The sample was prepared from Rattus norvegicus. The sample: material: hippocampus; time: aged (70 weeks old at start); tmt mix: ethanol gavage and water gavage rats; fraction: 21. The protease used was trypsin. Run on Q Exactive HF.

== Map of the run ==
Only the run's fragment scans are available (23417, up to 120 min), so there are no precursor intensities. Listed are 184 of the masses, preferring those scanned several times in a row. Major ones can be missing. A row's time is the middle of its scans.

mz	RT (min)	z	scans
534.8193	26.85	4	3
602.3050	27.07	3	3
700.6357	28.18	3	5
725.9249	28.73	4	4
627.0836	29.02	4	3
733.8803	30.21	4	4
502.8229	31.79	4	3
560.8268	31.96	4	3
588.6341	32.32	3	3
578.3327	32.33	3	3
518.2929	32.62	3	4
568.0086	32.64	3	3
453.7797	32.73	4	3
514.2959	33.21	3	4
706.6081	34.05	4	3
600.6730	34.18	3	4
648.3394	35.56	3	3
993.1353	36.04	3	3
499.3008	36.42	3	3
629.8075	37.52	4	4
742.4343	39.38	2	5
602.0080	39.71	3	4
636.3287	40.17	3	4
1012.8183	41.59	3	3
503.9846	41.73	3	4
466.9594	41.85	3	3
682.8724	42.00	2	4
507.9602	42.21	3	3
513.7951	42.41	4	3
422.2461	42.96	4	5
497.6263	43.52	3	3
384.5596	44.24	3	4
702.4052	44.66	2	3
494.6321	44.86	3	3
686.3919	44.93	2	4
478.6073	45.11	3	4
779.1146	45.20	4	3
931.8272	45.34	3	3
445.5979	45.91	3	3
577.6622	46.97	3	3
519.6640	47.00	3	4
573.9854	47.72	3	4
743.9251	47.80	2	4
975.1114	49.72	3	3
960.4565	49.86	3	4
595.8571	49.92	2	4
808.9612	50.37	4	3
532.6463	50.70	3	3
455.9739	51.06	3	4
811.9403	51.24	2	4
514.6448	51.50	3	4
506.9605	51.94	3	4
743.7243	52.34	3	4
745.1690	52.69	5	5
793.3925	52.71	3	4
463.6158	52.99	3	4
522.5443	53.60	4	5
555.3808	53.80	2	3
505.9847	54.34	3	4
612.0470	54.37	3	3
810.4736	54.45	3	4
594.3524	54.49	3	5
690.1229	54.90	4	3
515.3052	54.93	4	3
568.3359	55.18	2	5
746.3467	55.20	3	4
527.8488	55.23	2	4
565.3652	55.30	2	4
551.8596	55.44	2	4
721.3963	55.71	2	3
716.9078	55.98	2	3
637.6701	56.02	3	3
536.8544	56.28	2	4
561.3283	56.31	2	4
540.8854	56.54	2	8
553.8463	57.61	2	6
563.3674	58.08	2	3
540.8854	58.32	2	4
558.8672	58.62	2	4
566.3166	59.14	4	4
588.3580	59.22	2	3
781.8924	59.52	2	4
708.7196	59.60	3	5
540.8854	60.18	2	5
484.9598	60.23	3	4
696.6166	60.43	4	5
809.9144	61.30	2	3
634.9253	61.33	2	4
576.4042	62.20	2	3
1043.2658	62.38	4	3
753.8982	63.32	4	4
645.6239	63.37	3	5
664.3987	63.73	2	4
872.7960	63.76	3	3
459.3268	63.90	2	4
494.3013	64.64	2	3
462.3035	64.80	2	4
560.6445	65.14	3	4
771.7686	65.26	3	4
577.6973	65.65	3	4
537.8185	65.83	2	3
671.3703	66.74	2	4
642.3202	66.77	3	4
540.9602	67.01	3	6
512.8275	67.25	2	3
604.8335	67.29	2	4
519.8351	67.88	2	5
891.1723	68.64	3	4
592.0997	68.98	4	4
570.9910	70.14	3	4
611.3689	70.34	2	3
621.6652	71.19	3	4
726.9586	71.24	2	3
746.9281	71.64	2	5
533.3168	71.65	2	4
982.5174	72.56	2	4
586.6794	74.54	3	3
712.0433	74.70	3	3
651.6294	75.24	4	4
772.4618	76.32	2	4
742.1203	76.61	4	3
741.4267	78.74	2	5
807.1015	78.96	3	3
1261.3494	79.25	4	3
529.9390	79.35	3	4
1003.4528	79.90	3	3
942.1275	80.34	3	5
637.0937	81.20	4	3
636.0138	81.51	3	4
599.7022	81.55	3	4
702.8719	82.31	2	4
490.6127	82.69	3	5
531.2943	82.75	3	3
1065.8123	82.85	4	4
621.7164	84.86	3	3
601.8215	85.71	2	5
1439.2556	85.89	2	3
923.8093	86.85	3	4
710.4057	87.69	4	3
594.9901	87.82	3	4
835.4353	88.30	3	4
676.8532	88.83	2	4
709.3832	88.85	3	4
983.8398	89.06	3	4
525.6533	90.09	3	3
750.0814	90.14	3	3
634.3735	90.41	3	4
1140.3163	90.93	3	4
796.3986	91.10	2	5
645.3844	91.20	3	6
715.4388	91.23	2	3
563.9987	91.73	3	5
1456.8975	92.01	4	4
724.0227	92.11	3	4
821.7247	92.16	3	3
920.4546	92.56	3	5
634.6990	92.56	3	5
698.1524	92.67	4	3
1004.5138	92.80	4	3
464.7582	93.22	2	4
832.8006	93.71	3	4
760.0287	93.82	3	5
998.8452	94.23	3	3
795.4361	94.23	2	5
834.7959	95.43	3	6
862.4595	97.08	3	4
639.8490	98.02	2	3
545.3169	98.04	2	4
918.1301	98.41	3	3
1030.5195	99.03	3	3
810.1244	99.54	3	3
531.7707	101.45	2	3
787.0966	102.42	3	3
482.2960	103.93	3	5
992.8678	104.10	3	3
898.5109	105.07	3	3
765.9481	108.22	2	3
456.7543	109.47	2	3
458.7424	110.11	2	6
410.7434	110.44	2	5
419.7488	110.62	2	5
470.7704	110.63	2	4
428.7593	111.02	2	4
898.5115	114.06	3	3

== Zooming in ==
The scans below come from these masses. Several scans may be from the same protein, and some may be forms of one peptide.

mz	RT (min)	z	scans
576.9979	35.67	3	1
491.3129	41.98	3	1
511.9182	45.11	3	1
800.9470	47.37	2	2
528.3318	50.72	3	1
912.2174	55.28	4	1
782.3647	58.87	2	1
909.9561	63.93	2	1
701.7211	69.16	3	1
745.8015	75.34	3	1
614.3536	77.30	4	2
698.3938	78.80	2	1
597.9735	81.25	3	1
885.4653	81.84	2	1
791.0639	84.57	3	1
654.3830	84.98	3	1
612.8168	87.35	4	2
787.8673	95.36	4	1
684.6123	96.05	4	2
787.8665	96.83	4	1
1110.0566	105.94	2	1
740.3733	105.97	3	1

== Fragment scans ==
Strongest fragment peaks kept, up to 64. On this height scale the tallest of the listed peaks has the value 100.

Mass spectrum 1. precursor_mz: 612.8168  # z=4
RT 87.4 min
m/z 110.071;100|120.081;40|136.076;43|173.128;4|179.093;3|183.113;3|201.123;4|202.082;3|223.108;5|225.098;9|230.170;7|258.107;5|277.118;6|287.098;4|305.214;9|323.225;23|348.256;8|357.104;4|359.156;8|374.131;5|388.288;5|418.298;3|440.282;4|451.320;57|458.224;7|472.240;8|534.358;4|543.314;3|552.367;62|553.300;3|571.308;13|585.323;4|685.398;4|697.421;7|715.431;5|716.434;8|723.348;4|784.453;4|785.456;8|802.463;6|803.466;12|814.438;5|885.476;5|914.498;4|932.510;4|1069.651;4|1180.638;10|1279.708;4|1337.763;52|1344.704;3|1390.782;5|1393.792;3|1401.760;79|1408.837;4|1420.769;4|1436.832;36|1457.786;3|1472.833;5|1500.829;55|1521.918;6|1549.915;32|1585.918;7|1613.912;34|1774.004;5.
Ion assignments: 451.32 -> y1 | 552.37 -> y2 | 715.43 -> y3 | 802.46 -> y4 | 201.12 -> b2 | 458.22 -> b4 | 571.31 -> b5 | 534.36 -> y2-H2O | 697.42 -> y3-H2O | 784.45 -> y4-H2O | 183.11 -> b2-H2O | 553.30 -> b5-H2O | 173.13 -> a2 | 543.31 -> a5 | 287.10 -> internal NGD | 359.16 -> internal TEQ | 374.13 -> internal SNGD | 472.24 -> internal TEQL | 120.08 -> Imm-F | 136.08 -> Imm-Y | 305.21 -> whole tag
ID: VTEQLIEAISNGDFESYTK[TMTpro] (strong)
Protein: Calcium/calmodulin-dependent protein kinase type II subunit alpha (Camk2a, P11275)

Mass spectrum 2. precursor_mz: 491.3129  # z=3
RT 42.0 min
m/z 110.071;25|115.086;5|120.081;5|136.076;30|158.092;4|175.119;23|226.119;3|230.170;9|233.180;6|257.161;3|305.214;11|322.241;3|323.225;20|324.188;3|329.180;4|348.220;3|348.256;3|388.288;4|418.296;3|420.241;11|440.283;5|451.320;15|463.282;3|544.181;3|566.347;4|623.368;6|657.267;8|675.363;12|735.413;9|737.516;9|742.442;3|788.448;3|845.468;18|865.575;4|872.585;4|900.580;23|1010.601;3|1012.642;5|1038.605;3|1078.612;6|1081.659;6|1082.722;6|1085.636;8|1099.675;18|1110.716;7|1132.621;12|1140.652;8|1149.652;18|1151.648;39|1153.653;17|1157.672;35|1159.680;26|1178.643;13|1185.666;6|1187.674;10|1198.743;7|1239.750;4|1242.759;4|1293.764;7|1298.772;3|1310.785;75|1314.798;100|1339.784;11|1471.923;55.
Ion assignments: 175.12 -> y1 | 735.41 -> y7 | 737.52 -> b1 | 865.58 -> b3 | 1012.64 -> b4 | 1099.68 -> b5 | 1198.74 -> b6 | 158.09 -> y1-NH3 | 257.16 -> y2-NH3 | 1081.66 -> b5-H2O | 1471.92 -> precursor | 120.08 -> Imm-F | 305.21 -> whole tag
ID: [TMTpro]-K[TMTpro]GAFSVVR (strong)
Protein: Calcium/calmodulin-dependent protein kinase type II subunit alpha (Camk2a, P11275) (or a close relative)

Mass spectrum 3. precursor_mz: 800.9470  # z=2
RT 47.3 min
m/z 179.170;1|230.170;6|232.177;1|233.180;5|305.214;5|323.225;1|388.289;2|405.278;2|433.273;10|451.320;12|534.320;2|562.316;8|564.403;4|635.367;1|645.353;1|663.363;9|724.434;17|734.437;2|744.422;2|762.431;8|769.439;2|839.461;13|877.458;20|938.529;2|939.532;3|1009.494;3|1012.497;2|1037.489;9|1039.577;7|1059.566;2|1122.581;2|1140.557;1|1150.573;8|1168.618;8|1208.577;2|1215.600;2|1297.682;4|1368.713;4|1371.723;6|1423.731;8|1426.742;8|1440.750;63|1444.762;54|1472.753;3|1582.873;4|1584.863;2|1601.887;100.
Ion assignments: 451.32 -> y1 | 564.40 -> y2 | 724.43 -> y3 | 839.46 -> y4 | 938.53 -> y5 | 1039.58 -> y6 | 1168.62 -> y7 | 433.27 -> b1 | 562.32 -> b2 | 663.36 -> b3 | 762.43 -> b4 | 877.46 -> b5 | 1037.49 -> b6 | 1150.57 -> b7 | 645.35 -> b3-H2O | 744.42 -> b4-H2O | 405.28 -> a1 | 534.32 -> a2 | 635.37 -> a3 | 734.44 -> a4 | 1009.49 -> a6 | 1122.58 -> a7 | 305.21 -> whole tag
ID: [TMTpro]-QETVDC[Carbamidomethyl]LK[TMTpro] (very strong)
Protein: Calcium/calmodulin-dependent protein kinase type II subunit alpha (Camk2a, P11275) (or a close relative)

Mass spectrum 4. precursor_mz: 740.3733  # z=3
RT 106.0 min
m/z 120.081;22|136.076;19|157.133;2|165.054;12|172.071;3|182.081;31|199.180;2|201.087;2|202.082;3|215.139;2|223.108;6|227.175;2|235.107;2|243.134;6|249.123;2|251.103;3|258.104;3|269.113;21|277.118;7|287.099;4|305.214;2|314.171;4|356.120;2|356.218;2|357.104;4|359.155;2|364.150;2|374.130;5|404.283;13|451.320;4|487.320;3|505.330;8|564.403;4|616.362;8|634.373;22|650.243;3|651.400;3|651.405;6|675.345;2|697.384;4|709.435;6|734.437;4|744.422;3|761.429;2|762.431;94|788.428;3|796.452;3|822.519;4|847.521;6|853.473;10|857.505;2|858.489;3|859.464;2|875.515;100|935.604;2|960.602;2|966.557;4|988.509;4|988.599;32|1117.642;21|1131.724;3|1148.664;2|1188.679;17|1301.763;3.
Ion assignments: 182.08 -> y1 | 269.11 -> y2 | 404.28 -> b1 | 505.33 -> b2 | 634.37 -> b3 | 762.43 -> b4 | 875.52 -> b5 | 988.60 -> b6 | 1117.64 -> b7 | 1188.68 -> b8 | 1301.76 -> b9 | 251.10 -> y2-H2O | 487.32 -> b2-H2O | 616.36 -> b3-H2O | 744.42 -> b4-H2O | 857.51 -> b5-H2O | 858.49 -> b5-NH3 | 734.44 -> a4 | 847.52 -> a5 | 960.60 -> a6 | 172.07 -> internal NG | 199.18 -> internal LI-CO | 201.09 -> internal EA | 202.08 -> internal SN | 215.14 -> internal IE-CO | 227.18 -> internal LI | 243.13 -> internal IE | 249.12 -> internal FE-CO | 277.12 -> internal FE | 287.10 -> internal NGD | 314.17 -> internal IEA | 356.22 -> internal LIE | 359.16 -> internal TEQ | 364.15 -> internal FES | 374.13 -> internal SNGD | 120.08 -> Imm-F | 136.08 -> Imm-Y | 305.21 -> whole tag
ID: [TMTpro]-VTEQLIEAISNGDFESY (very strong)
Protein: Calcium/calmodulin-dependent protein kinase type II subunit alpha (Camk2a, P11275)

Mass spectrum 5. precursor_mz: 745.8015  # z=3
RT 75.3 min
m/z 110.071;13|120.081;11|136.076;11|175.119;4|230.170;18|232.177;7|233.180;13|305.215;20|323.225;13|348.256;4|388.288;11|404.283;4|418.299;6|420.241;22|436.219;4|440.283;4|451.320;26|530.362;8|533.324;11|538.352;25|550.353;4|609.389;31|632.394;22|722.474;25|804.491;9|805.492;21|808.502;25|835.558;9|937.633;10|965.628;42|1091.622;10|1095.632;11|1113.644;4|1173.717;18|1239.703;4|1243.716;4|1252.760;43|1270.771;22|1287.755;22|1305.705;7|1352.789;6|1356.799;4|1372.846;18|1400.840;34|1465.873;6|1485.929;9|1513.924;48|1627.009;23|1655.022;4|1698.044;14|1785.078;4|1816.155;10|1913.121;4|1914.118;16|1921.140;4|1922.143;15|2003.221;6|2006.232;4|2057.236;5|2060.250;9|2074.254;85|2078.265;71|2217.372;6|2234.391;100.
Ion assignments: 451.32 -> y1 | 538.35 -> y2 | 609.39 -> y3 | 722.47 -> y4 | 835.56 -> y5 | 1270.77 -> y9 | 1816.16 -> y11 | 420.24 -> b1 | 533.32 -> b2 | 965.63 -> b3 | 1173.72 -> b5 | 1287.76 -> b6 | 1400.84 -> b7 | 1513.92 -> b8 | 1627.01 -> b9 | 1698.04 -> b10 | 1785.08 -> b11 | 1252.76 -> y9-H2O | 805.49 -> b9-NH3^2 | 937.63 -> a3 | 1372.85 -> a7 | 1485.93 -> a8 | 436.22 -> internal PE[Dehydrated]NL | 530.36 -> internal K[TMTpro]P | 305.22 -> whole tag
ID: [TMTpro]-DLK[TMTpro]PE[Dehydrated]NLLLASK[TMTpro] (strong)
Protein: Calcium/calmodulin-dependent protein kinase type II subunit alpha (Camk2a, P11275) (or a close relative)

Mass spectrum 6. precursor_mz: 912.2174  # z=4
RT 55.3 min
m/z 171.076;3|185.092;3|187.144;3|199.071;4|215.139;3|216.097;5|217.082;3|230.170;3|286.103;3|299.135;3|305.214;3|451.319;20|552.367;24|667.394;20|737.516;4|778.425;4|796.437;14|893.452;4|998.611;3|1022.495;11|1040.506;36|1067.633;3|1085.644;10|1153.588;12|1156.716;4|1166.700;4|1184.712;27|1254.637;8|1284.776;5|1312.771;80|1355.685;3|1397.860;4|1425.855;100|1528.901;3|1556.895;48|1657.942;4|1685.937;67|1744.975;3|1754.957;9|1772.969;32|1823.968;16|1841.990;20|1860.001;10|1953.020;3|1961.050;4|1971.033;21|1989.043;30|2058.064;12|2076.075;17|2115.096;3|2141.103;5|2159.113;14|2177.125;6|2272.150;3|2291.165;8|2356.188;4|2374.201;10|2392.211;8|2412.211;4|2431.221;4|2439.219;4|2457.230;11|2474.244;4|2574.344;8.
Ion assignments: 451.32 -> y1 | 552.37 -> y2 | 667.39 -> y3 | 796.44 -> y4 | 1040.51 -> y6 | 1153.59 -> y7 | 1254.64 -> y8 | 1355.69 -> y9 | 737.52 -> b1 | 998.61 -> b4 | 1085.64 -> b5 | 1184.71 -> b6 | 1312.77 -> b7 | 1425.86 -> b8 | 1556.90 -> b9 | 1685.94 -> b10 | 1772.97 -> b11 | 1860.00 -> b12 | 1989.04 -> b13 | 2076.08 -> b14 | 2177.13 -> b15 | 2291.17 -> b16 | 2392.21 -> b17 | 778.43 -> y4-H2O | 893.45 -> y5-H2O | 1022.50 -> y6-H2O | 1067.63 -> b5-H2O | 1166.70 -> b6-H2O | 1754.96 -> b11-H2O | 1841.99 -> b12-H2O | 1971.03 -> b13-H2O | 2058.06 -> b14-H2O | 2159.11 -> b15-H2O | 2374.20 -> b17-H2O | 1156.72 -> a6 | 1284.78 -> a7 | 1397.86 -> a8 | 1528.90 -> a9 | 1657.94 -> a10 | 1744.98 -> a11 | 1961.05 -> a13 | 187.14 -> internal TI-CO | 199.07 -> internal ES-H2O | 215.14 -> internal TI | 216.10 -> internal TN | 217.08 -> internal ES | 305.21 -> whole tag
ID: [TMTpro]-K[TMTpro]SSSSVQLMESSESTNTTIEDEDTK[TMTpro] (very strong)
Protein: a variant or close relative of Calcium/calmodulin-dependent protein kinase type II subunit alpha (Camk2a, P11275)

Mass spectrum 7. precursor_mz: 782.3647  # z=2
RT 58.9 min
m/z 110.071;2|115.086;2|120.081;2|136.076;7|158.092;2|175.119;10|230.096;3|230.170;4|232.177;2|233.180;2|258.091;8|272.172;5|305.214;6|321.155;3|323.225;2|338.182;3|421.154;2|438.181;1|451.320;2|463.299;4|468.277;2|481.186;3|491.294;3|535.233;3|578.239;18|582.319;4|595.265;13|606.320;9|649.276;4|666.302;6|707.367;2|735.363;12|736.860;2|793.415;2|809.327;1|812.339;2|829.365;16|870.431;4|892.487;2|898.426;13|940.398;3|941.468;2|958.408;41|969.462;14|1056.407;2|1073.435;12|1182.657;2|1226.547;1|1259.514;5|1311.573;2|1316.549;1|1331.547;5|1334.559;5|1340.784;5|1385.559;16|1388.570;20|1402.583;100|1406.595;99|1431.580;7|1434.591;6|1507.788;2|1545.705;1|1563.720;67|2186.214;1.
Ion assignments: 175.12 -> y1 | 338.18 -> y2 | 595.27 -> y4 | 666.30 -> y5 | 829.37 -> y6 | 958.41 -> y7 | 1073.44 -> y8 | 491.29 -> b1 | 606.32 -> b2 | 735.36 -> b3 | 898.43 -> b4 | 969.46 -> b5 | 1226.55 -> b7 | 158.09 -> y1-NH3 | 321.16 -> y2-NH3 | 481.19 -> y3-NH3 | 578.24 -> y4-NH3 | 649.28 -> y5-NH3 | 812.34 -> y6-NH3 | 940.40 -> y7-H2O | 1056.41 -> y8-NH3 | 463.30 -> a1 | 707.37 -> a3 | 870.43 -> a4 | 941.47 -> a5 | 1563.72 -> precursor | 421.15 -> internal PC[Carbamidomethyl]Y | 136.08 -> Imm-Y | 305.21 -> whole tag
ID: [TMTpro]-WDEYAPC[Carbamidomethyl]YR (very strong)
Protein: Centriole, cilia and spindle-associated protein (Ccsap, A0ABK0LGN9)

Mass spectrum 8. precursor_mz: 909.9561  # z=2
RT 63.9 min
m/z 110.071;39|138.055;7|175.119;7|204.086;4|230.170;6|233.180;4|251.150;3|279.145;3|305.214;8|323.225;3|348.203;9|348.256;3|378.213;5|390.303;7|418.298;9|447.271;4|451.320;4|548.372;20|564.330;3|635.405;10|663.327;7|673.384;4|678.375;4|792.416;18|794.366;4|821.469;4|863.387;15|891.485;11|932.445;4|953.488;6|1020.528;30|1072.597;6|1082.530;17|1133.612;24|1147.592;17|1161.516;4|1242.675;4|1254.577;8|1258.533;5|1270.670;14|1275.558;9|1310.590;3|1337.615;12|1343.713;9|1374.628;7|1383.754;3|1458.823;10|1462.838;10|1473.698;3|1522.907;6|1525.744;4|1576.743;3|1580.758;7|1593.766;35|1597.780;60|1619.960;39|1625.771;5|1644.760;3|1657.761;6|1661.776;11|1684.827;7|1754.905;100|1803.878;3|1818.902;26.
Ion assignments: 175.12 -> y1 | 953.49 -> y8 | 1082.53 -> y9 | 1254.58 -> y11 | 418.30 -> b1 | 1337.62 -> y12-CH4SO | 673.38 -> b4-CH4SO | 390.30 -> a1 | 1818.90 -> precursor | 305.21 -> whole tag
ID: [TMTpro]-LM[Oxidation]GDESAC[Carbamidomethyl]IAYIR (moderate)
Protein: Calcium/calmodulin-dependent protein kinase type II subunit alpha (Camk2a, P11275), if the peptide is right

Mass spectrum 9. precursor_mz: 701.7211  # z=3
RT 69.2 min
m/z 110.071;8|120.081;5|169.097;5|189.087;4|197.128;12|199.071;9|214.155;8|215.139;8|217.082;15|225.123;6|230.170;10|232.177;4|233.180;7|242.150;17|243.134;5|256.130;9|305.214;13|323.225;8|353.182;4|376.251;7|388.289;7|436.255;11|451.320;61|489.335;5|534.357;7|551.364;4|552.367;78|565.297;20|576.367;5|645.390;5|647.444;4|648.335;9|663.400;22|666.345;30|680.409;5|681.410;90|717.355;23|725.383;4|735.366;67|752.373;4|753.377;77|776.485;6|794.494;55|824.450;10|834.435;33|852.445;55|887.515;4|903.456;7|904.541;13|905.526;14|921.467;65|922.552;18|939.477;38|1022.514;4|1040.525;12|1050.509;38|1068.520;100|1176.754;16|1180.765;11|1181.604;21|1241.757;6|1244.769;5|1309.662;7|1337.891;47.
Ion assignments: 451.32 -> y1 | 552.37 -> y2 | 681.41 -> y3 | 794.49 -> y4 | 922.55 -> y5 | 436.26 -> b1 | 565.30 -> b2 | 666.35 -> b3 | 753.38 -> b4 | 852.45 -> b5 | 939.48 -> b6 | 1068.52 -> b7 | 1181.60 -> b8 | 1309.66 -> b9 | 534.36 -> y2-H2O | 663.40 -> y3-H2O | 776.49 -> y4-H2O | 904.54 -> y5-H2O | 905.53 -> y5-NH3 | 648.34 -> b3-H2O | 735.37 -> b4-H2O | 834.44 -> b5-H2O | 921.47 -> b6-H2O | 1050.51 -> b7-H2O | 725.38 -> a4 | 824.45 -> a5 | 1040.53 -> a7 | 189.09 -> internal TS | 199.07 -> internal SE-H2O | 214.16 -> internal IQ-CO | 215.14 -> internal EI-CO | 217.08 -> internal SE | 225.12 -> internal EI-H2O | 242.15 -> internal IQ | 243.13 -> internal EI | 305.21 -> whole tag
ID: [TMTpro]-METSVSEIQIETK[TMTpro] (very strong)
Protein: A-kinase anchoring protein 5 (Akap5, A0ABK0M644)

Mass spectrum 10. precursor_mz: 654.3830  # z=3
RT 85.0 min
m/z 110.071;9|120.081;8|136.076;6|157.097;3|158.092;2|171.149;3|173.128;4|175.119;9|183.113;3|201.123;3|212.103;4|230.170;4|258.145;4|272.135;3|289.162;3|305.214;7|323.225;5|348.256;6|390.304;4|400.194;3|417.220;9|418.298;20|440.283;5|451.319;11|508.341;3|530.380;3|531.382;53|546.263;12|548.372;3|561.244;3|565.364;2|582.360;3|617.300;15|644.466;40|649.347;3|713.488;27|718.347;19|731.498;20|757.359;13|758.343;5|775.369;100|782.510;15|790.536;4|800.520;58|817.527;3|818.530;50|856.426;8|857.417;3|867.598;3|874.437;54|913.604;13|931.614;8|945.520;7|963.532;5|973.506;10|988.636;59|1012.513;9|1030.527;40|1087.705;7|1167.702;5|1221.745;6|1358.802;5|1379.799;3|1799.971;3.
Ion assignments: 175.12 -> y1 | 289.16 -> y2 | 417.22 -> y3 | 546.26 -> y4 | 617.30 -> y5 | 718.35 -> y6 | 775.37 -> y7 | 874.44 -> y8 | 973.51 -> y9 | 1030.53 -> y10 | 418.30 -> b1 | 531.38 -> b2 | 644.47 -> b3 | 731.50 -> b4 | 818.53 -> b5 | 931.61 -> b6 | 988.64 -> b7 | 1087.71 -> b8 | 158.09 -> y1-NH3 | 272.14 -> y2-NH3 | 400.19 -> y3-NH3 | 757.36 -> y7-H2O | 758.34 -> y7-NH3 | 856.43 -> y8-H2O | 857.42 -> y8-NH3 | 1012.51 -> y10-H2O | 713.49 -> b4-H2O | 800.52 -> b5-H2O | 913.60 -> b6-H2O | 390.30 -> a1 | 790.54 -> a5 | 157.10 -> internal GV | 173.13 -> internal IS-CO | 183.11 -> internal IS-H2O | 201.12 -> internal IS | 258.15 -> internal SIG | 305.21 -> whole tag
ID: [TMTpro]-LLISSIGVVGTAEQNR (very strong)
Protein: D-dopachrome decarboxylase (Ddt, P80254)

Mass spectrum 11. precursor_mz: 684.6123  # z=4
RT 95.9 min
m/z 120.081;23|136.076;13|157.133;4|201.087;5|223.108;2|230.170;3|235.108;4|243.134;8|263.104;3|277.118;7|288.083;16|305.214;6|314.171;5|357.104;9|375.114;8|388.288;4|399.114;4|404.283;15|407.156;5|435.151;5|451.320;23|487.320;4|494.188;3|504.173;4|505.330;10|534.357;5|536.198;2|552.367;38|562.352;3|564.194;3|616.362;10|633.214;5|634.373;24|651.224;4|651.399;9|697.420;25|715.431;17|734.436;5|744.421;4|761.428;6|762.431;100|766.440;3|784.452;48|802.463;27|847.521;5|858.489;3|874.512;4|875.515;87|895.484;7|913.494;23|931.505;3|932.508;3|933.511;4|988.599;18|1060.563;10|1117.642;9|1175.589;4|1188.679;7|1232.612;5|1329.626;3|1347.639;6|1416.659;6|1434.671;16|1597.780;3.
Compared with scan 1, this peptide measures about 287.18 Da heavier. The peaks in common include scan 1's y1, y2, y3 and y4.
Ion assignments: 451.32 -> y1 | 552.37 -> y2 | 715.43 -> y3 | 802.46 -> y4 | 931.51 -> y5 | 1347.64 -> y9 | 1434.67 -> y10 | 404.28 -> b1 | 505.33 -> b2 | 634.37 -> b3 | 762.43 -> b4 | 875.52 -> b5 | 988.60 -> b6 | 1117.64 -> b7 | 1188.68 -> b8 | 534.36 -> y2-H2O | 697.42 -> y3-H2O | 784.45 -> y4-H2O | 913.49 -> y5-H2O | 1060.56 -> y6-H2O | 1175.59 -> y7-H2O | 1232.61 -> y8-H2O | 1329.63 -> y9-H2O | 1416.66 -> y10-H2O | 487.32 -> b2-H2O | 616.36 -> b3-H2O | 744.42 -> b4-H2O | 858.49 -> b5-NH3 | 734.44 -> a4 | 847.52 -> a5 | 201.09 -> internal EA | 235.11 -> internal DF-CO | 243.13 -> internal IE | 263.10 -> internal DF | 277.12 -> internal FE | 314.17 -> internal IEA | 357.10 -> internal SN[Ammonia-loss]GD | 120.08 -> Imm-F | 136.08 -> Imm-Y | 305.21 -> whole tag | 932.51 -> y5+i
ID: [TMTpro]-VTEQLIEAISN[Ammonia-loss]GDFESYTK[TMTpro] (moderate)
Protein: Calcium/calmodulin-dependent protein kinase type II subunit alpha (Camk2a, P11275), if the peptide is right

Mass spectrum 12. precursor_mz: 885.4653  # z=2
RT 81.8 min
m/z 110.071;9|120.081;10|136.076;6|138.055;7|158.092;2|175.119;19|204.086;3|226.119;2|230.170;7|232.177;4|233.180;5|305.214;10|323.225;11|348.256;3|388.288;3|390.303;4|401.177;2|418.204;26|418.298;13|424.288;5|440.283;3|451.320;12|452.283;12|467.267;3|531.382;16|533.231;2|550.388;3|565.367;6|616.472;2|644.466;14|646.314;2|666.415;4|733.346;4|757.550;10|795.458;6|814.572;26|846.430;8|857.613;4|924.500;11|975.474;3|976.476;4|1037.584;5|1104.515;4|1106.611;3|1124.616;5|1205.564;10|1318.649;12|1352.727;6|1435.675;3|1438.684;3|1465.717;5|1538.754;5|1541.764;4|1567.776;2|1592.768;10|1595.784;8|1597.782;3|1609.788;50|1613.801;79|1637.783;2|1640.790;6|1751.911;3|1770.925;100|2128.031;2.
Ion assignments: 175.12 -> y1 | 418.20 -> y3 | 533.23 -> y4 | 646.31 -> y5 | 733.35 -> y6 | 846.43 -> y7 | 975.47 -> y8 | 1104.52 -> y9 | 1205.56 -> y10 | 1318.65 -> y11 | 452.28 -> b1 | 565.37 -> b2 | 666.42 -> b3 | 795.46 -> b4 | 924.50 -> b5 | 1037.58 -> b6 | 1124.62 -> b7 | 1352.73 -> b9 | 158.09 -> y1-NH3 | 401.18 -> y3-NH3 | 1106.61 -> b7-H2O | 424.29 -> a1 | 120.08 -> Imm-F | 305.21 -> whole tag | 976.48 -> y8+i
ID: [TMTpro]-FLTEELSLDQDR (very strong)
Protein: D-dopachrome decarboxylase (Ddt, P80254)

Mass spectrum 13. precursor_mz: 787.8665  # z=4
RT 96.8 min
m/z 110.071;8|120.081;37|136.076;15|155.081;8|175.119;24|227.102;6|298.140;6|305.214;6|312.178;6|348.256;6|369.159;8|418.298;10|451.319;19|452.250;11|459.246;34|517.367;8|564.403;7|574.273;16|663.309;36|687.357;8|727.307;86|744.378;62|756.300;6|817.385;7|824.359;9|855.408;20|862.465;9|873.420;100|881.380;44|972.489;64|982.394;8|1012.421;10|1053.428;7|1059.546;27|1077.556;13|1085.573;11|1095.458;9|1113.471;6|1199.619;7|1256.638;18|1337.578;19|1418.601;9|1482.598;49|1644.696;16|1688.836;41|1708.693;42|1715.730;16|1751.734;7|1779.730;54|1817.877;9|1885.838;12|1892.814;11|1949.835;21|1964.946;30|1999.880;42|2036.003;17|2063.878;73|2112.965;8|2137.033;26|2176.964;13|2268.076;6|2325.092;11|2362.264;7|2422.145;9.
Ion assignments: 175.12 -> y1 | 312.18 -> y2 | 459.25 -> y3 | 574.27 -> y4 | 687.36 -> y5 | 744.38 -> y6 | 873.42 -> y7 | 972.49 -> y8 | 1085.57 -> y9 | 1199.62 -> y10 | 1256.64 -> y11 | 1688.84 -> y15 | 1817.88 -> y16 | 1964.95 -> y17 | 2137.03 -> y19 | 2268.08 -> y20 | 2325.09 -> y21 | 2422.15 -> y22 | 452.25 -> b1 | 727.31 -> b3 | 824.36 -> b4 | 881.38 -> b5 | 1012.42 -> b6 | 1113.47 -> b7 | 1708.69 -> b12 | 1779.73 -> b13 | 1892.81 -> b14 | 1949.84 -> b15 | 2063.88 -> b16 | 2176.96 -> b17 | 855.41 -> y7-H2O | 663.31 -> b3-CH4SO | 817.39 -> b5-CH4SO | 1095.46 -> b7-H2O | 1644.70 -> b12-CH4SO | 1715.73 -> b13-CH4SO | 1885.84 -> b15-CH4SO | 1999.88 -> b16-CH4SO | 2112.97 -> b17-CH4SO | 1751.73 -> a13 | 155.08 -> internal PG | 227.10 -> internal EP | 110.07 -> Imm-H | 120.08 -> Imm-F | 305.21 -> whole tag
ID: [TMTpro]-M[Oxidation]C[Carbamidomethyl]DPGMTAFEPEALGNLVEGLDFHR with a sodium ion in place of a proton (+21.982 Da) (unlocalised) (strong)
Protein: Calcium/calmodulin-dependent protein kinase type II subunit alpha (Camk2a, P11275)

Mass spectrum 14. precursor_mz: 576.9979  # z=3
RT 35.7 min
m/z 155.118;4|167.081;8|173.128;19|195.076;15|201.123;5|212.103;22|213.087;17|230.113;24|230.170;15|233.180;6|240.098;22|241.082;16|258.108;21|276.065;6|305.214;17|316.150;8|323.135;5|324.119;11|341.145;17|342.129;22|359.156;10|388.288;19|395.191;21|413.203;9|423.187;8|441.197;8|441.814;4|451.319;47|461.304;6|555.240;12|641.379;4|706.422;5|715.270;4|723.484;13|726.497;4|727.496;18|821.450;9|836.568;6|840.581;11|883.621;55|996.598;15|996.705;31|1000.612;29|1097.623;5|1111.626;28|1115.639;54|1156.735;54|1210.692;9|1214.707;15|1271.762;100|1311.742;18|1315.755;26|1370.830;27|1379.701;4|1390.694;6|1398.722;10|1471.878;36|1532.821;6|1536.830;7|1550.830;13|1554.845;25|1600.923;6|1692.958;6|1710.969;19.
Ion assignments: 451.32 -> y1 | 883.62 -> y2 | 996.71 -> y3 | 1156.74 -> y4 | 1271.76 -> y5 | 1370.83 -> y6 | 1471.88 -> y7 | 1600.92 -> y8 | 258.11 -> b2 | 359.16 -> b3 | 240.10 -> b2-H2O | 241.08 -> b2-NH3 | 341.15 -> b3-H2O | 342.13 -> b3-NH3 | 441.20 -> b4-NH3 | 555.24 -> b5-H2O | 715.27 -> b6-H2O | 230.11 -> a2 | 173.13 -> internal TV-CO | 201.12 -> internal TV | 276.07 -> internal DC[Carbamidomethyl] | 316.15 -> internal TVD | 706.42 -> internal C[Carbamidomethyl]LK[TMTpro] | 821.45 -> internal DC[Carbamidomethyl]LK[TMTpro] | 305.21 -> whole tag
ID: QETVDC[Carbamidomethyl]LK[TMTpro]K[TMTpro] (very strong)
Protein: Calcium/calmodulin-dependent protein kinase type II subunit alpha (Camk2a, P11275) (or a close relative)

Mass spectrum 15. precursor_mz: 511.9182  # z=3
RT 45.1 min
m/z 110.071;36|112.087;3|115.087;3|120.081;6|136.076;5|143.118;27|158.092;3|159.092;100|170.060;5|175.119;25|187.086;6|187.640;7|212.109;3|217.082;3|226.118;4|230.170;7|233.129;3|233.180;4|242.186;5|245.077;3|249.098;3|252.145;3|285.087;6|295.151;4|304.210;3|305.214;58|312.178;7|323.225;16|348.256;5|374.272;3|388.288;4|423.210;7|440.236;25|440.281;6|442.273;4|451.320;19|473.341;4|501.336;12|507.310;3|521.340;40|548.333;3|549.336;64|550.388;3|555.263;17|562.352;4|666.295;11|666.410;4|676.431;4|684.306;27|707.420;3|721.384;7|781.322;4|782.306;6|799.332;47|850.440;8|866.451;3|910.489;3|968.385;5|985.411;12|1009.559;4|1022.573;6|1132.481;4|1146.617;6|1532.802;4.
Ion assignments: 175.12 -> y1 | 312.18 -> y2 | 440.24 -> y3 | 555.26 -> y4 | 684.31 -> y5 | 799.33 -> y6 | 985.41 -> y7 | 1132.48 -> y8 | 549.34 -> b2 | 850.44 -> b4 | 158.09 -> y1-NH3 | 295.15 -> y2-NH3 | 423.21 -> y3-NH3 | 212.11 -> y3-NH3^2 | 666.30 -> y5-H2O | 781.32 -> y6-H2O | 782.31 -> y6-NH3 | 968.39 -> y7-NH3 | 374.27 -> a1 | 521.34 -> a2 | 707.42 -> a3 | 217.08 -> internal DE-CO | 245.08 -> internal DE | 110.07 -> Imm-H | 112.09 -> Imm-R-NH3 | 120.08 -> Imm-F | 159.09 -> Imm-W | 305.21 -> whole tag
ID: [TMTpro]-PFWDEDQHR (very strong)
Protein: Calcium/calmodulin-dependent protein kinase type II subunit alpha (Camk2a, P11275) (or a close relative)

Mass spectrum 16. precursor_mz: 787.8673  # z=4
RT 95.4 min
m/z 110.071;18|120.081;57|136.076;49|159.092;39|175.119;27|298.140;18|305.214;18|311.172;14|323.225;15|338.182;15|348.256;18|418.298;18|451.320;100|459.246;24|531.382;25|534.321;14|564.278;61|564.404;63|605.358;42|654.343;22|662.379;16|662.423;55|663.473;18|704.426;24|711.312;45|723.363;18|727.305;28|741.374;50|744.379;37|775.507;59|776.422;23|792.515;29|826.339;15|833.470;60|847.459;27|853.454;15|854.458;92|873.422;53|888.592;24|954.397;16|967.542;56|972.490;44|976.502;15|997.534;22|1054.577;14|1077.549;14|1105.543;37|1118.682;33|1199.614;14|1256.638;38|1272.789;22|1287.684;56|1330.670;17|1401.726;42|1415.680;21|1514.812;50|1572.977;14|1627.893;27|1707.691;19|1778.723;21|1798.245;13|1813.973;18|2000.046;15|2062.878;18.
Ion assignments: 175.12 -> y1 | 459.25 -> y3 | 744.38 -> y6 | 873.42 -> y7 | 972.49 -> y8 | 1199.61 -> y10 | 1256.64 -> y11 | 711.31 -> b3 | 110.07 -> Imm-H | 120.08 -> Imm-F | 305.21 -> whole tag
ID: [TMTpro]-MC[Carbamidomethyl]DPGM[Oxidation]TAFEPEALGNLVEGLDFHR, carrying a sodium ion in place of a proton (+21.982 Da) at an undetermined site (very weak) or [TMTpro]-MC[Carbamidomethyl]DP[Oxidation]GMTAFEPEALGNLVEGLDFHR plus a sodium ion in place of a proton (+21.982 Da), site not determined (very weak) or [TMTpro]-M[Oxidation]C[Carbamidomethyl]DPGMTAFEPEALGNLVEGLDFHR, carrying a sodium ion in place of a proton (+21.982 Da) at an undetermined site (very weak)
Protein: Calcium/calmodulin-dependent protein kinase type II subunit alpha (Camk2a, P11275), if the peptide is right

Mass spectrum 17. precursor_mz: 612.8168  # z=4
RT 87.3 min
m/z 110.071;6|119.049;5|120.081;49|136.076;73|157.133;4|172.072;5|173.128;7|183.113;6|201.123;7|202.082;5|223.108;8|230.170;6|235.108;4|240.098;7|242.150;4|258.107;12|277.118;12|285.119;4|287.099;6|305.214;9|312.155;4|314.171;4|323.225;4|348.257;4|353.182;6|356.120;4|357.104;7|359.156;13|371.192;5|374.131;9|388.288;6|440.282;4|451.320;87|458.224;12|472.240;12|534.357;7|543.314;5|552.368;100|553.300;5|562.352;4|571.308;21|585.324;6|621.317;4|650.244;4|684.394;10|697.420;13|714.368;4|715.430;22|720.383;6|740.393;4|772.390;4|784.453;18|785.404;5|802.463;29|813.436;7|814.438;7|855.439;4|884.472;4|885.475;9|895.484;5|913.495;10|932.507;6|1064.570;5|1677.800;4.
Same precursor as scan 1 and at about the same time. Recurring here: that scan's b2, b4, b5, y1, y2, y3 and y4.
Ion assignments: 451.32 -> y1 | 552.37 -> y2 | 715.43 -> y3 | 802.46 -> y4 | 201.12 -> b2 | 458.22 -> b4 | 571.31 -> b5 | 684.39 -> b6 | 813.44 -> b7 | 884.47 -> b8 | 534.36 -> y2-H2O | 697.42 -> y3-H2O | 784.45 -> y4-H2O | 913.50 -> y5-H2O | 183.11 -> b2-H2O | 312.16 -> b3-H2O | 553.30 -> b5-H2O | 173.13 -> a2 | 543.31 -> a5 | 172.07 -> internal NG | 202.08 -> internal SN | 240.10 -> internal EQ-H2O | 242.15 -> internal QL | 258.11 -> internal EQ | 277.12 -> internal FE | 287.10 -> internal NGD | 314.17 -> internal IEA | 353.18 -> internal EQL-H2O | 359.16 -> internal TEQ | 371.19 -> internal EQL | 374.13 -> internal SNGD | 472.24 -> internal TEQL | 120.08 -> Imm-F | 136.08 -> Imm-Y | 305.21 -> whole tag
ID: VTEQLIEAISNGDFESYTK[TMTpro] (very strong)
Protein: Calcium/calmodulin-dependent protein kinase type II subunit alpha (Camk2a, P11275)

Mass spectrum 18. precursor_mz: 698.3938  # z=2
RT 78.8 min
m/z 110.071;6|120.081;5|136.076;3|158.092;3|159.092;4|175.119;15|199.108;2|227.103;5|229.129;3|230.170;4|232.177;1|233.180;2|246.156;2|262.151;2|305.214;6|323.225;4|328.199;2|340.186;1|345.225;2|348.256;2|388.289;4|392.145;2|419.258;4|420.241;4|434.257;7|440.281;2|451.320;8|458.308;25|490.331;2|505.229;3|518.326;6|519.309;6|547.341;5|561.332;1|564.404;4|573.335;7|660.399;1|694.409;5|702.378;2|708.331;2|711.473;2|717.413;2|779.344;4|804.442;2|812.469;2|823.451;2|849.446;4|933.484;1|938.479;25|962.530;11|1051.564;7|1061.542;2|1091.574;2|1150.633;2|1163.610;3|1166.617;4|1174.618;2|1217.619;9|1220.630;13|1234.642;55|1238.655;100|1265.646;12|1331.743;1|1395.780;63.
Ion assignments: 175.12 -> y1 | 246.16 -> y2 | 345.23 -> y3 | 458.31 -> y4 | 573.34 -> y5 | 702.38 -> y6 | 849.45 -> y7 | 962.53 -> y8 | 434.26 -> b1 | 547.34 -> b2 | 694.41 -> b3 | 823.45 -> b4 | 938.48 -> b5 | 1051.56 -> b6 | 1150.63 -> b7 | 158.09 -> y1-NH3 | 229.13 -> y2-NH3 | 328.20 -> y3-NH3 | 1395.78 -> precursor | 392.15 -> internal FED | 505.23 -> internal LFED | 120.08 -> Imm-F | 305.21 -> whole tag
ID: [TMTpro]-ELFEDIVAR (very strong)
Protein: Calcium/calmodulin-dependent protein kinase type II subunit alpha (Camk2a, P11275) (or a close relative)

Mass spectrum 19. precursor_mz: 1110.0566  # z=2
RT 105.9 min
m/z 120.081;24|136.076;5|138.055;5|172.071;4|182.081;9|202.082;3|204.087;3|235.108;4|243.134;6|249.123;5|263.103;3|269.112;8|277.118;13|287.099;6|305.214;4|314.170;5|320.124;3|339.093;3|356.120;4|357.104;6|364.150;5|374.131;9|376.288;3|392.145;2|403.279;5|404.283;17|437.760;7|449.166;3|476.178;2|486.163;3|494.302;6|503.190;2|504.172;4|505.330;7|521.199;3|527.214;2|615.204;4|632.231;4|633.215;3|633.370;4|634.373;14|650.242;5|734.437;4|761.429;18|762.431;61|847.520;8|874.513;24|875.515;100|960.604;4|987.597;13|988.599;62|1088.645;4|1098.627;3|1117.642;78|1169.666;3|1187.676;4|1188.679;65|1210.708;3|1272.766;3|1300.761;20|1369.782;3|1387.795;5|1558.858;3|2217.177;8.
The same neutral mass as scan 4, in a different charge state and at about the same time. The peaks in common include that scan's b3, b4, b5, b6, b7, b8, y1 and y2.
Ion assignments: 182.08 -> y1 | 269.11 -> y2 | 404.28 -> b1 | 505.33 -> b2 | 634.37 -> b3 | 762.43 -> b4 | 875.52 -> b5 | 988.60 -> b6 | 1117.64 -> b7 | 1188.68 -> b8 | 527.21 -> y4-H2O | 376.29 -> a1 | 734.44 -> a4 | 847.52 -> a5 | 960.60 -> a6 | 172.07 -> internal NG | 202.08 -> internal SN | 235.11 -> internal DF-CO | 243.13 -> internal IE | 249.12 -> internal FE-CO | 263.10 -> internal DF | 277.12 -> internal FE | 287.10 -> internal NGD | 314.17 -> internal IEA | 320.12 -> internal GDF | 364.15 -> internal FES | 374.13 -> internal SNGD | 392.15 -> internal DFE | 449.17 -> internal GDFE | 120.08 -> Imm-F | 136.08 -> Imm-Y | 305.21 -> whole tag
ID: [TMTpro]-VTEQLIEAISNGDFESY (very strong)
Protein: Calcium/calmodulin-dependent protein kinase type II subunit alpha (Camk2a, P11275)

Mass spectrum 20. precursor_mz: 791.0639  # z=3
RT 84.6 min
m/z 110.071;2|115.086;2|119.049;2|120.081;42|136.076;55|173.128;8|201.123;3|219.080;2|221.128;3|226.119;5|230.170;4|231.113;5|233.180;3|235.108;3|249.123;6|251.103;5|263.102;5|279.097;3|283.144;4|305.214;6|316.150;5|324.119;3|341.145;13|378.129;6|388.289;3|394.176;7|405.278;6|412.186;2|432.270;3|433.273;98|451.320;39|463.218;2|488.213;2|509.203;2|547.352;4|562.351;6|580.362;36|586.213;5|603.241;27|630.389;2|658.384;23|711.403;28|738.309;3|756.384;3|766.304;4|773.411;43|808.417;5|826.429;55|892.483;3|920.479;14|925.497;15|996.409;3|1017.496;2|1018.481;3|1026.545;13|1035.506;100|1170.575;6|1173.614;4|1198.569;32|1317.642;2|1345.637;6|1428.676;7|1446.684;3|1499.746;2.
Ion assignments: 451.32 -> y1 | 580.36 -> y2 | 711.40 -> y3 | 826.43 -> y4 | 925.50 -> y5 | 1026.55 -> y6 | 1173.61 -> y7 | 433.27 -> b1 | 658.38 -> b3 | 773.41 -> b4 | 920.48 -> b5 | 1035.51 -> b6 | 1198.57 -> b7 | 1345.64 -> b8 | 1446.68 -> b9 | 562.35 -> y2-H2O | 808.42 -> y4-H2O | 756.38 -> b4-NH3 | 1017.50 -> b6-H2O | 1018.48 -> b6-NH3 | 1428.68 -> b9-H2O | 405.28 -> a1 | 630.39 -> a3 | 892.48 -> a5 | 1170.58 -> a7 | 1317.64 -> a8 | 173.13 -> internal TV-CO | 201.12 -> internal TV | 221.13 -> internal FT-CO | 226.12 -> internal PQ | 231.11 -> internal FT-H2O | 235.11 -> internal DF-CO | 249.12 -> internal FT | 251.10 -> internal DY-CO | 263.10 -> internal DF | 279.10 -> internal DY | 316.15 -> internal TVD | 341.15 -> internal PQD | 378.13 -> internal DFD | 394.18 -> internal YFT-H2O | 412.19 -> internal YFT | 463.22 -> internal FTVD | 488.21 -> internal PQDF | 603.24 -> internal PQDFD | 766.30 -> internal PQDFDY | 120.08 -> Imm-F | 136.08 -> Imm-Y | 305.21 -> whole tag
ID: [TMTpro]-QPQDFDYFTVDMEK[TMTpro] (very strong)
Protein: Membrane-associated guanylate kinase, WW and PDZ domain-containing protein 2 (Magi2, O88382)

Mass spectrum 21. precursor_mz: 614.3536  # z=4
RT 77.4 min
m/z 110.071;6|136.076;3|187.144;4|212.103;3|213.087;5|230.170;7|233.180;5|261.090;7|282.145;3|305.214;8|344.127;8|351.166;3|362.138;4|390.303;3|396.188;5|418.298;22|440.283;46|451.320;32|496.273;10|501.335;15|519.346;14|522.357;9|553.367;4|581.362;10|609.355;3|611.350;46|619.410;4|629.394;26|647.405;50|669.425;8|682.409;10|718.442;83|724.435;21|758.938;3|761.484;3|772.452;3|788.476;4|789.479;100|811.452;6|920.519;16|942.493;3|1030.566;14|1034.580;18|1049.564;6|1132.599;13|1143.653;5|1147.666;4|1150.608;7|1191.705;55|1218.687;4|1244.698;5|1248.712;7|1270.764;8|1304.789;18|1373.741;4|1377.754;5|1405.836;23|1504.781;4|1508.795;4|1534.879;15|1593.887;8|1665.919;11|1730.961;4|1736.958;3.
Ion assignments: 1191.71 -> y7 | 1304.79 -> y8 | 1405.84 -> y9 | 1534.88 -> y10 | 418.30 -> b1 | 920.52 -> b5 | 1049.56 -> b6 | 1150.61 -> b7 | 1377.75 -> b9 | 758.94 -> y10-H2O^2 | 1132.60 -> b7-H2O | 390.30 -> a1 | 110.07 -> Imm-H | 305.21 -> whole tag
ID: [TMTpro]-IHETIETINQLK[TMTpro]TQR plus a sodium ion in place of a proton (+21.982 Da), site not determined (weak)
Protein: SWI/SNF related, matrix associated, actin dependent regulator of chromatin, subfamily d, member 1 (Smarcd1, D3ZBS9), if the peptide is right

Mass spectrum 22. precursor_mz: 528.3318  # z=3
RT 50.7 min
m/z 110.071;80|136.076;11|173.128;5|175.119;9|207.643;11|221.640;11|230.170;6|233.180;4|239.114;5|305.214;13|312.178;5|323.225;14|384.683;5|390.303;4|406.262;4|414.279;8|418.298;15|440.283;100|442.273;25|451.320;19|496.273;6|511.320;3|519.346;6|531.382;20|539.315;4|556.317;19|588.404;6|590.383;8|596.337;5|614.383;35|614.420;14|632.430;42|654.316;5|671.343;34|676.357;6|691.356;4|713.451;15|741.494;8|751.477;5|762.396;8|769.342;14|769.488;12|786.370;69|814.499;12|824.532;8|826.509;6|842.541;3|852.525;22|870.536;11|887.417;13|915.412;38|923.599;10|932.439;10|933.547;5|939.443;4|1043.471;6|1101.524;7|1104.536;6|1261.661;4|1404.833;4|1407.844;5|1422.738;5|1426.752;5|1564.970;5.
Ion assignments: 451.32 -> y1 | 614.38 -> y2 | 713.45 -> y3 | 814.50 -> y4 | 418.30 -> b1 | 531.38 -> b2 | 632.43 -> b3 | 769.49 -> b4 | 870.54 -> b5 | 933.55 -> y5-H2O | 614.42 -> b3-H2O | 751.48 -> b4-H2O | 852.53 -> b5-H2O | 390.30 -> a1 | 741.49 -> a4 | 842.54 -> a5 | 110.07 -> Imm-H | 136.08 -> Imm-Y | 305.21 -> whole tag
ID: [TMTpro]-LLTHTVYK[TMTpro] (very strong)
Protein: Multiple C2 and transmembrane domain-containing protein 1 (Mctp1, D4ABL6)

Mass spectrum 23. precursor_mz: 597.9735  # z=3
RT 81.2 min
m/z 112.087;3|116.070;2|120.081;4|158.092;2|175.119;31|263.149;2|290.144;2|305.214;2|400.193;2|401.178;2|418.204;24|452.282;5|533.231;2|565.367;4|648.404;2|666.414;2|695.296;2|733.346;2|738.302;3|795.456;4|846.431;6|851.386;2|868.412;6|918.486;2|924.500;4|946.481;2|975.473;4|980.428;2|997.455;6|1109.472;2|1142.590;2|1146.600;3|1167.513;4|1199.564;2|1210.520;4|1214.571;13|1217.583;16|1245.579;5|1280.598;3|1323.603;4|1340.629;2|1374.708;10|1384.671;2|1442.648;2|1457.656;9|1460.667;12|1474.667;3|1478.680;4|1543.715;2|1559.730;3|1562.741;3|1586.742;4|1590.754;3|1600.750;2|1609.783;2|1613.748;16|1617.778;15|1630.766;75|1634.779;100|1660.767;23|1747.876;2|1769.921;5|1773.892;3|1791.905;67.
Relative to scan 12, the neutral mass is about 21.98 Da heavier. Shared peaks include scan 12's b2, b3, b4, y1, y3, y4, y6 and y7. Shifted by that mass: that scan's b5 to 946.48, b7 to 1146.60, b9 to 1374.71, y8 to 997.46, y11 to 1340.63.
Ion assignments: 175.12 -> y1 | 290.14 -> y2 | 418.20 -> y3 | 533.23 -> y4 | 733.35 -> y6 | 846.43 -> y7 | 997.46 -> y8 | 1340.63 -> y11 | 452.28 -> b1 | 565.37 -> b2 | 666.41 -> b3 | 795.46 -> b4 | 946.48 -> b5 | 1146.60 -> b7 | 1374.71 -> b9 | 1617.78 -> b11 | 158.09 -> y1-NH3 | 400.19 -> y3-H2O | 401.18 -> y3-NH3 | 980.43 -> y8-NH3 | 1109.47 -> y9-NH3 | 1210.52 -> y10-NH3 | 1323.60 -> y11-NH3 | 648.40 -> b3-H2O | 918.49 -> a5 | 1791.91 -> precursor | 112.09 -> Imm-R-NH3 | 120.08 -> Imm-F | 305.21 -> whole tag
ID: [TMTpro]-FLTEELSLDQDR and a sodium ion in place of a proton (+21.982 Da), position not fixed by the fragments (strong)
Protein: D-dopachrome decarboxylase (Ddt, P80254)

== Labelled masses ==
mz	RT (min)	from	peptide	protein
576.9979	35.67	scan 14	QETVDC[Carbamidomethyl]LK[TMTpro]K[TMTpro]	Camk2a (or a close relative)
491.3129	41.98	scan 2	[TMTpro]-K[TMTpro]GAFSVVR	Camk2a (or a close relative)
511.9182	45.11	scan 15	[TMTpro]-PFWDEDQHR	Camk2a (or a close relative)
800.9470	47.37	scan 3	[TMTpro]-QETVDC[Carbamidomethyl]LK[TMTpro]	Camk2a (or a close relative)
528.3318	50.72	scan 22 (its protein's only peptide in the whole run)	[TMTpro]-LLTHTVYK[TMTpro]	Mctp1 (rests on one peptide)
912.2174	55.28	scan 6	[TMTpro]-K[TMTpro]SSSSVQLMESSESTNTTIEDEDTK[TMTpro]	a variant or close relative of Camk2a
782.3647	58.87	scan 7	[TMTpro]-WDEYAPC[Carbamidomethyl]YR	Ccsap
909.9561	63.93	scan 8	[TMTpro]-LM[Oxidation]GDESAC[Carbamidomethyl]IAYIR (uncertain)	Camk2a, if the peptide is right
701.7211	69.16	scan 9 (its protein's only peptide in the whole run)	[TMTpro]-METSVSEIQIETK[TMTpro]	Akap5 (rests on one peptide)
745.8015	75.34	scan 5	[TMTpro]-DLK[TMTpro]PE[Dehydrated]NLLLASK[TMTpro]	Camk2a (or a close relative)
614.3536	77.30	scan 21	[TMTpro]-IHETIETINQLK[TMTpro]TQR, carrying a sodium ion in place of a proton (+21.982 Da) at an undetermined site (only a guess)	Smarcd1, if the peptide is right
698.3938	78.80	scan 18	[TMTpro]-ELFEDIVAR	Camk2a (or a close relative)
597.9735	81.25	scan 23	[TMTpro]-FLTEELSLDQDR with a sodium ion in place of a proton (+21.982 Da); the site is not settled	Ddt
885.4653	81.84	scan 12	[TMTpro]-FLTEELSLDQDR	Ddt
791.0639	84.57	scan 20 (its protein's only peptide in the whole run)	[TMTpro]-QPQDFDYFTVDMEK[TMTpro]	Magi2 (rests on one peptide)
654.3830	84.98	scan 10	[TMTpro]-LLISSIGVVGTAEQNR	Ddt
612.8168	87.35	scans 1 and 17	VTEQLIEAISNGDFESYTK[TMTpro]	Camk2a
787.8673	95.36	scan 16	[TMTpro]-MC[Carbamidomethyl]DPGM[Oxidation]TAFEPEALGNLVEGLDFHR plus a sodium ion in place of a proton (+21.982 Da), site not determined (only a guess)	Camk2a, if the peptide is right
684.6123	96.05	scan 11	[TMTpro]-VTEQLIEAISN[Ammonia-loss]GDFESYTK[TMTpro] (uncertain)	Camk2a, if the peptide is right
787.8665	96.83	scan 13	[TMTpro]-M[Oxidation]C[Carbamidomethyl]DPGMTAFEPEALGNLVEGLDFHR + a sodium ion in place of a proton (+21.982 Da) (site open)	Camk2a
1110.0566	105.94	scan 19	[TMTpro]-VTEQLIEAISNGDFESY	Camk2a
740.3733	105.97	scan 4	[TMTpro]-VTEQLIEAISNGDFESY	Camk2a

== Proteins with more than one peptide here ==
- Scans 1, 2, 3, 4, 5, 6, 13, 14, 15, 17, 18 and 19: 10 peptides of Calcium/calmodulin-dependent protein kinase type II subunit alpha (Camk2a, P11275) or of its close relatives. Scans 8, 11 and 16 may belong here too.
- Scans 10, 12 and 23: 2 peptides of D-dopachrome decarboxylase (Ddt, P80254). These scans cover residues 60-75 and 84-95 of its 118 residues.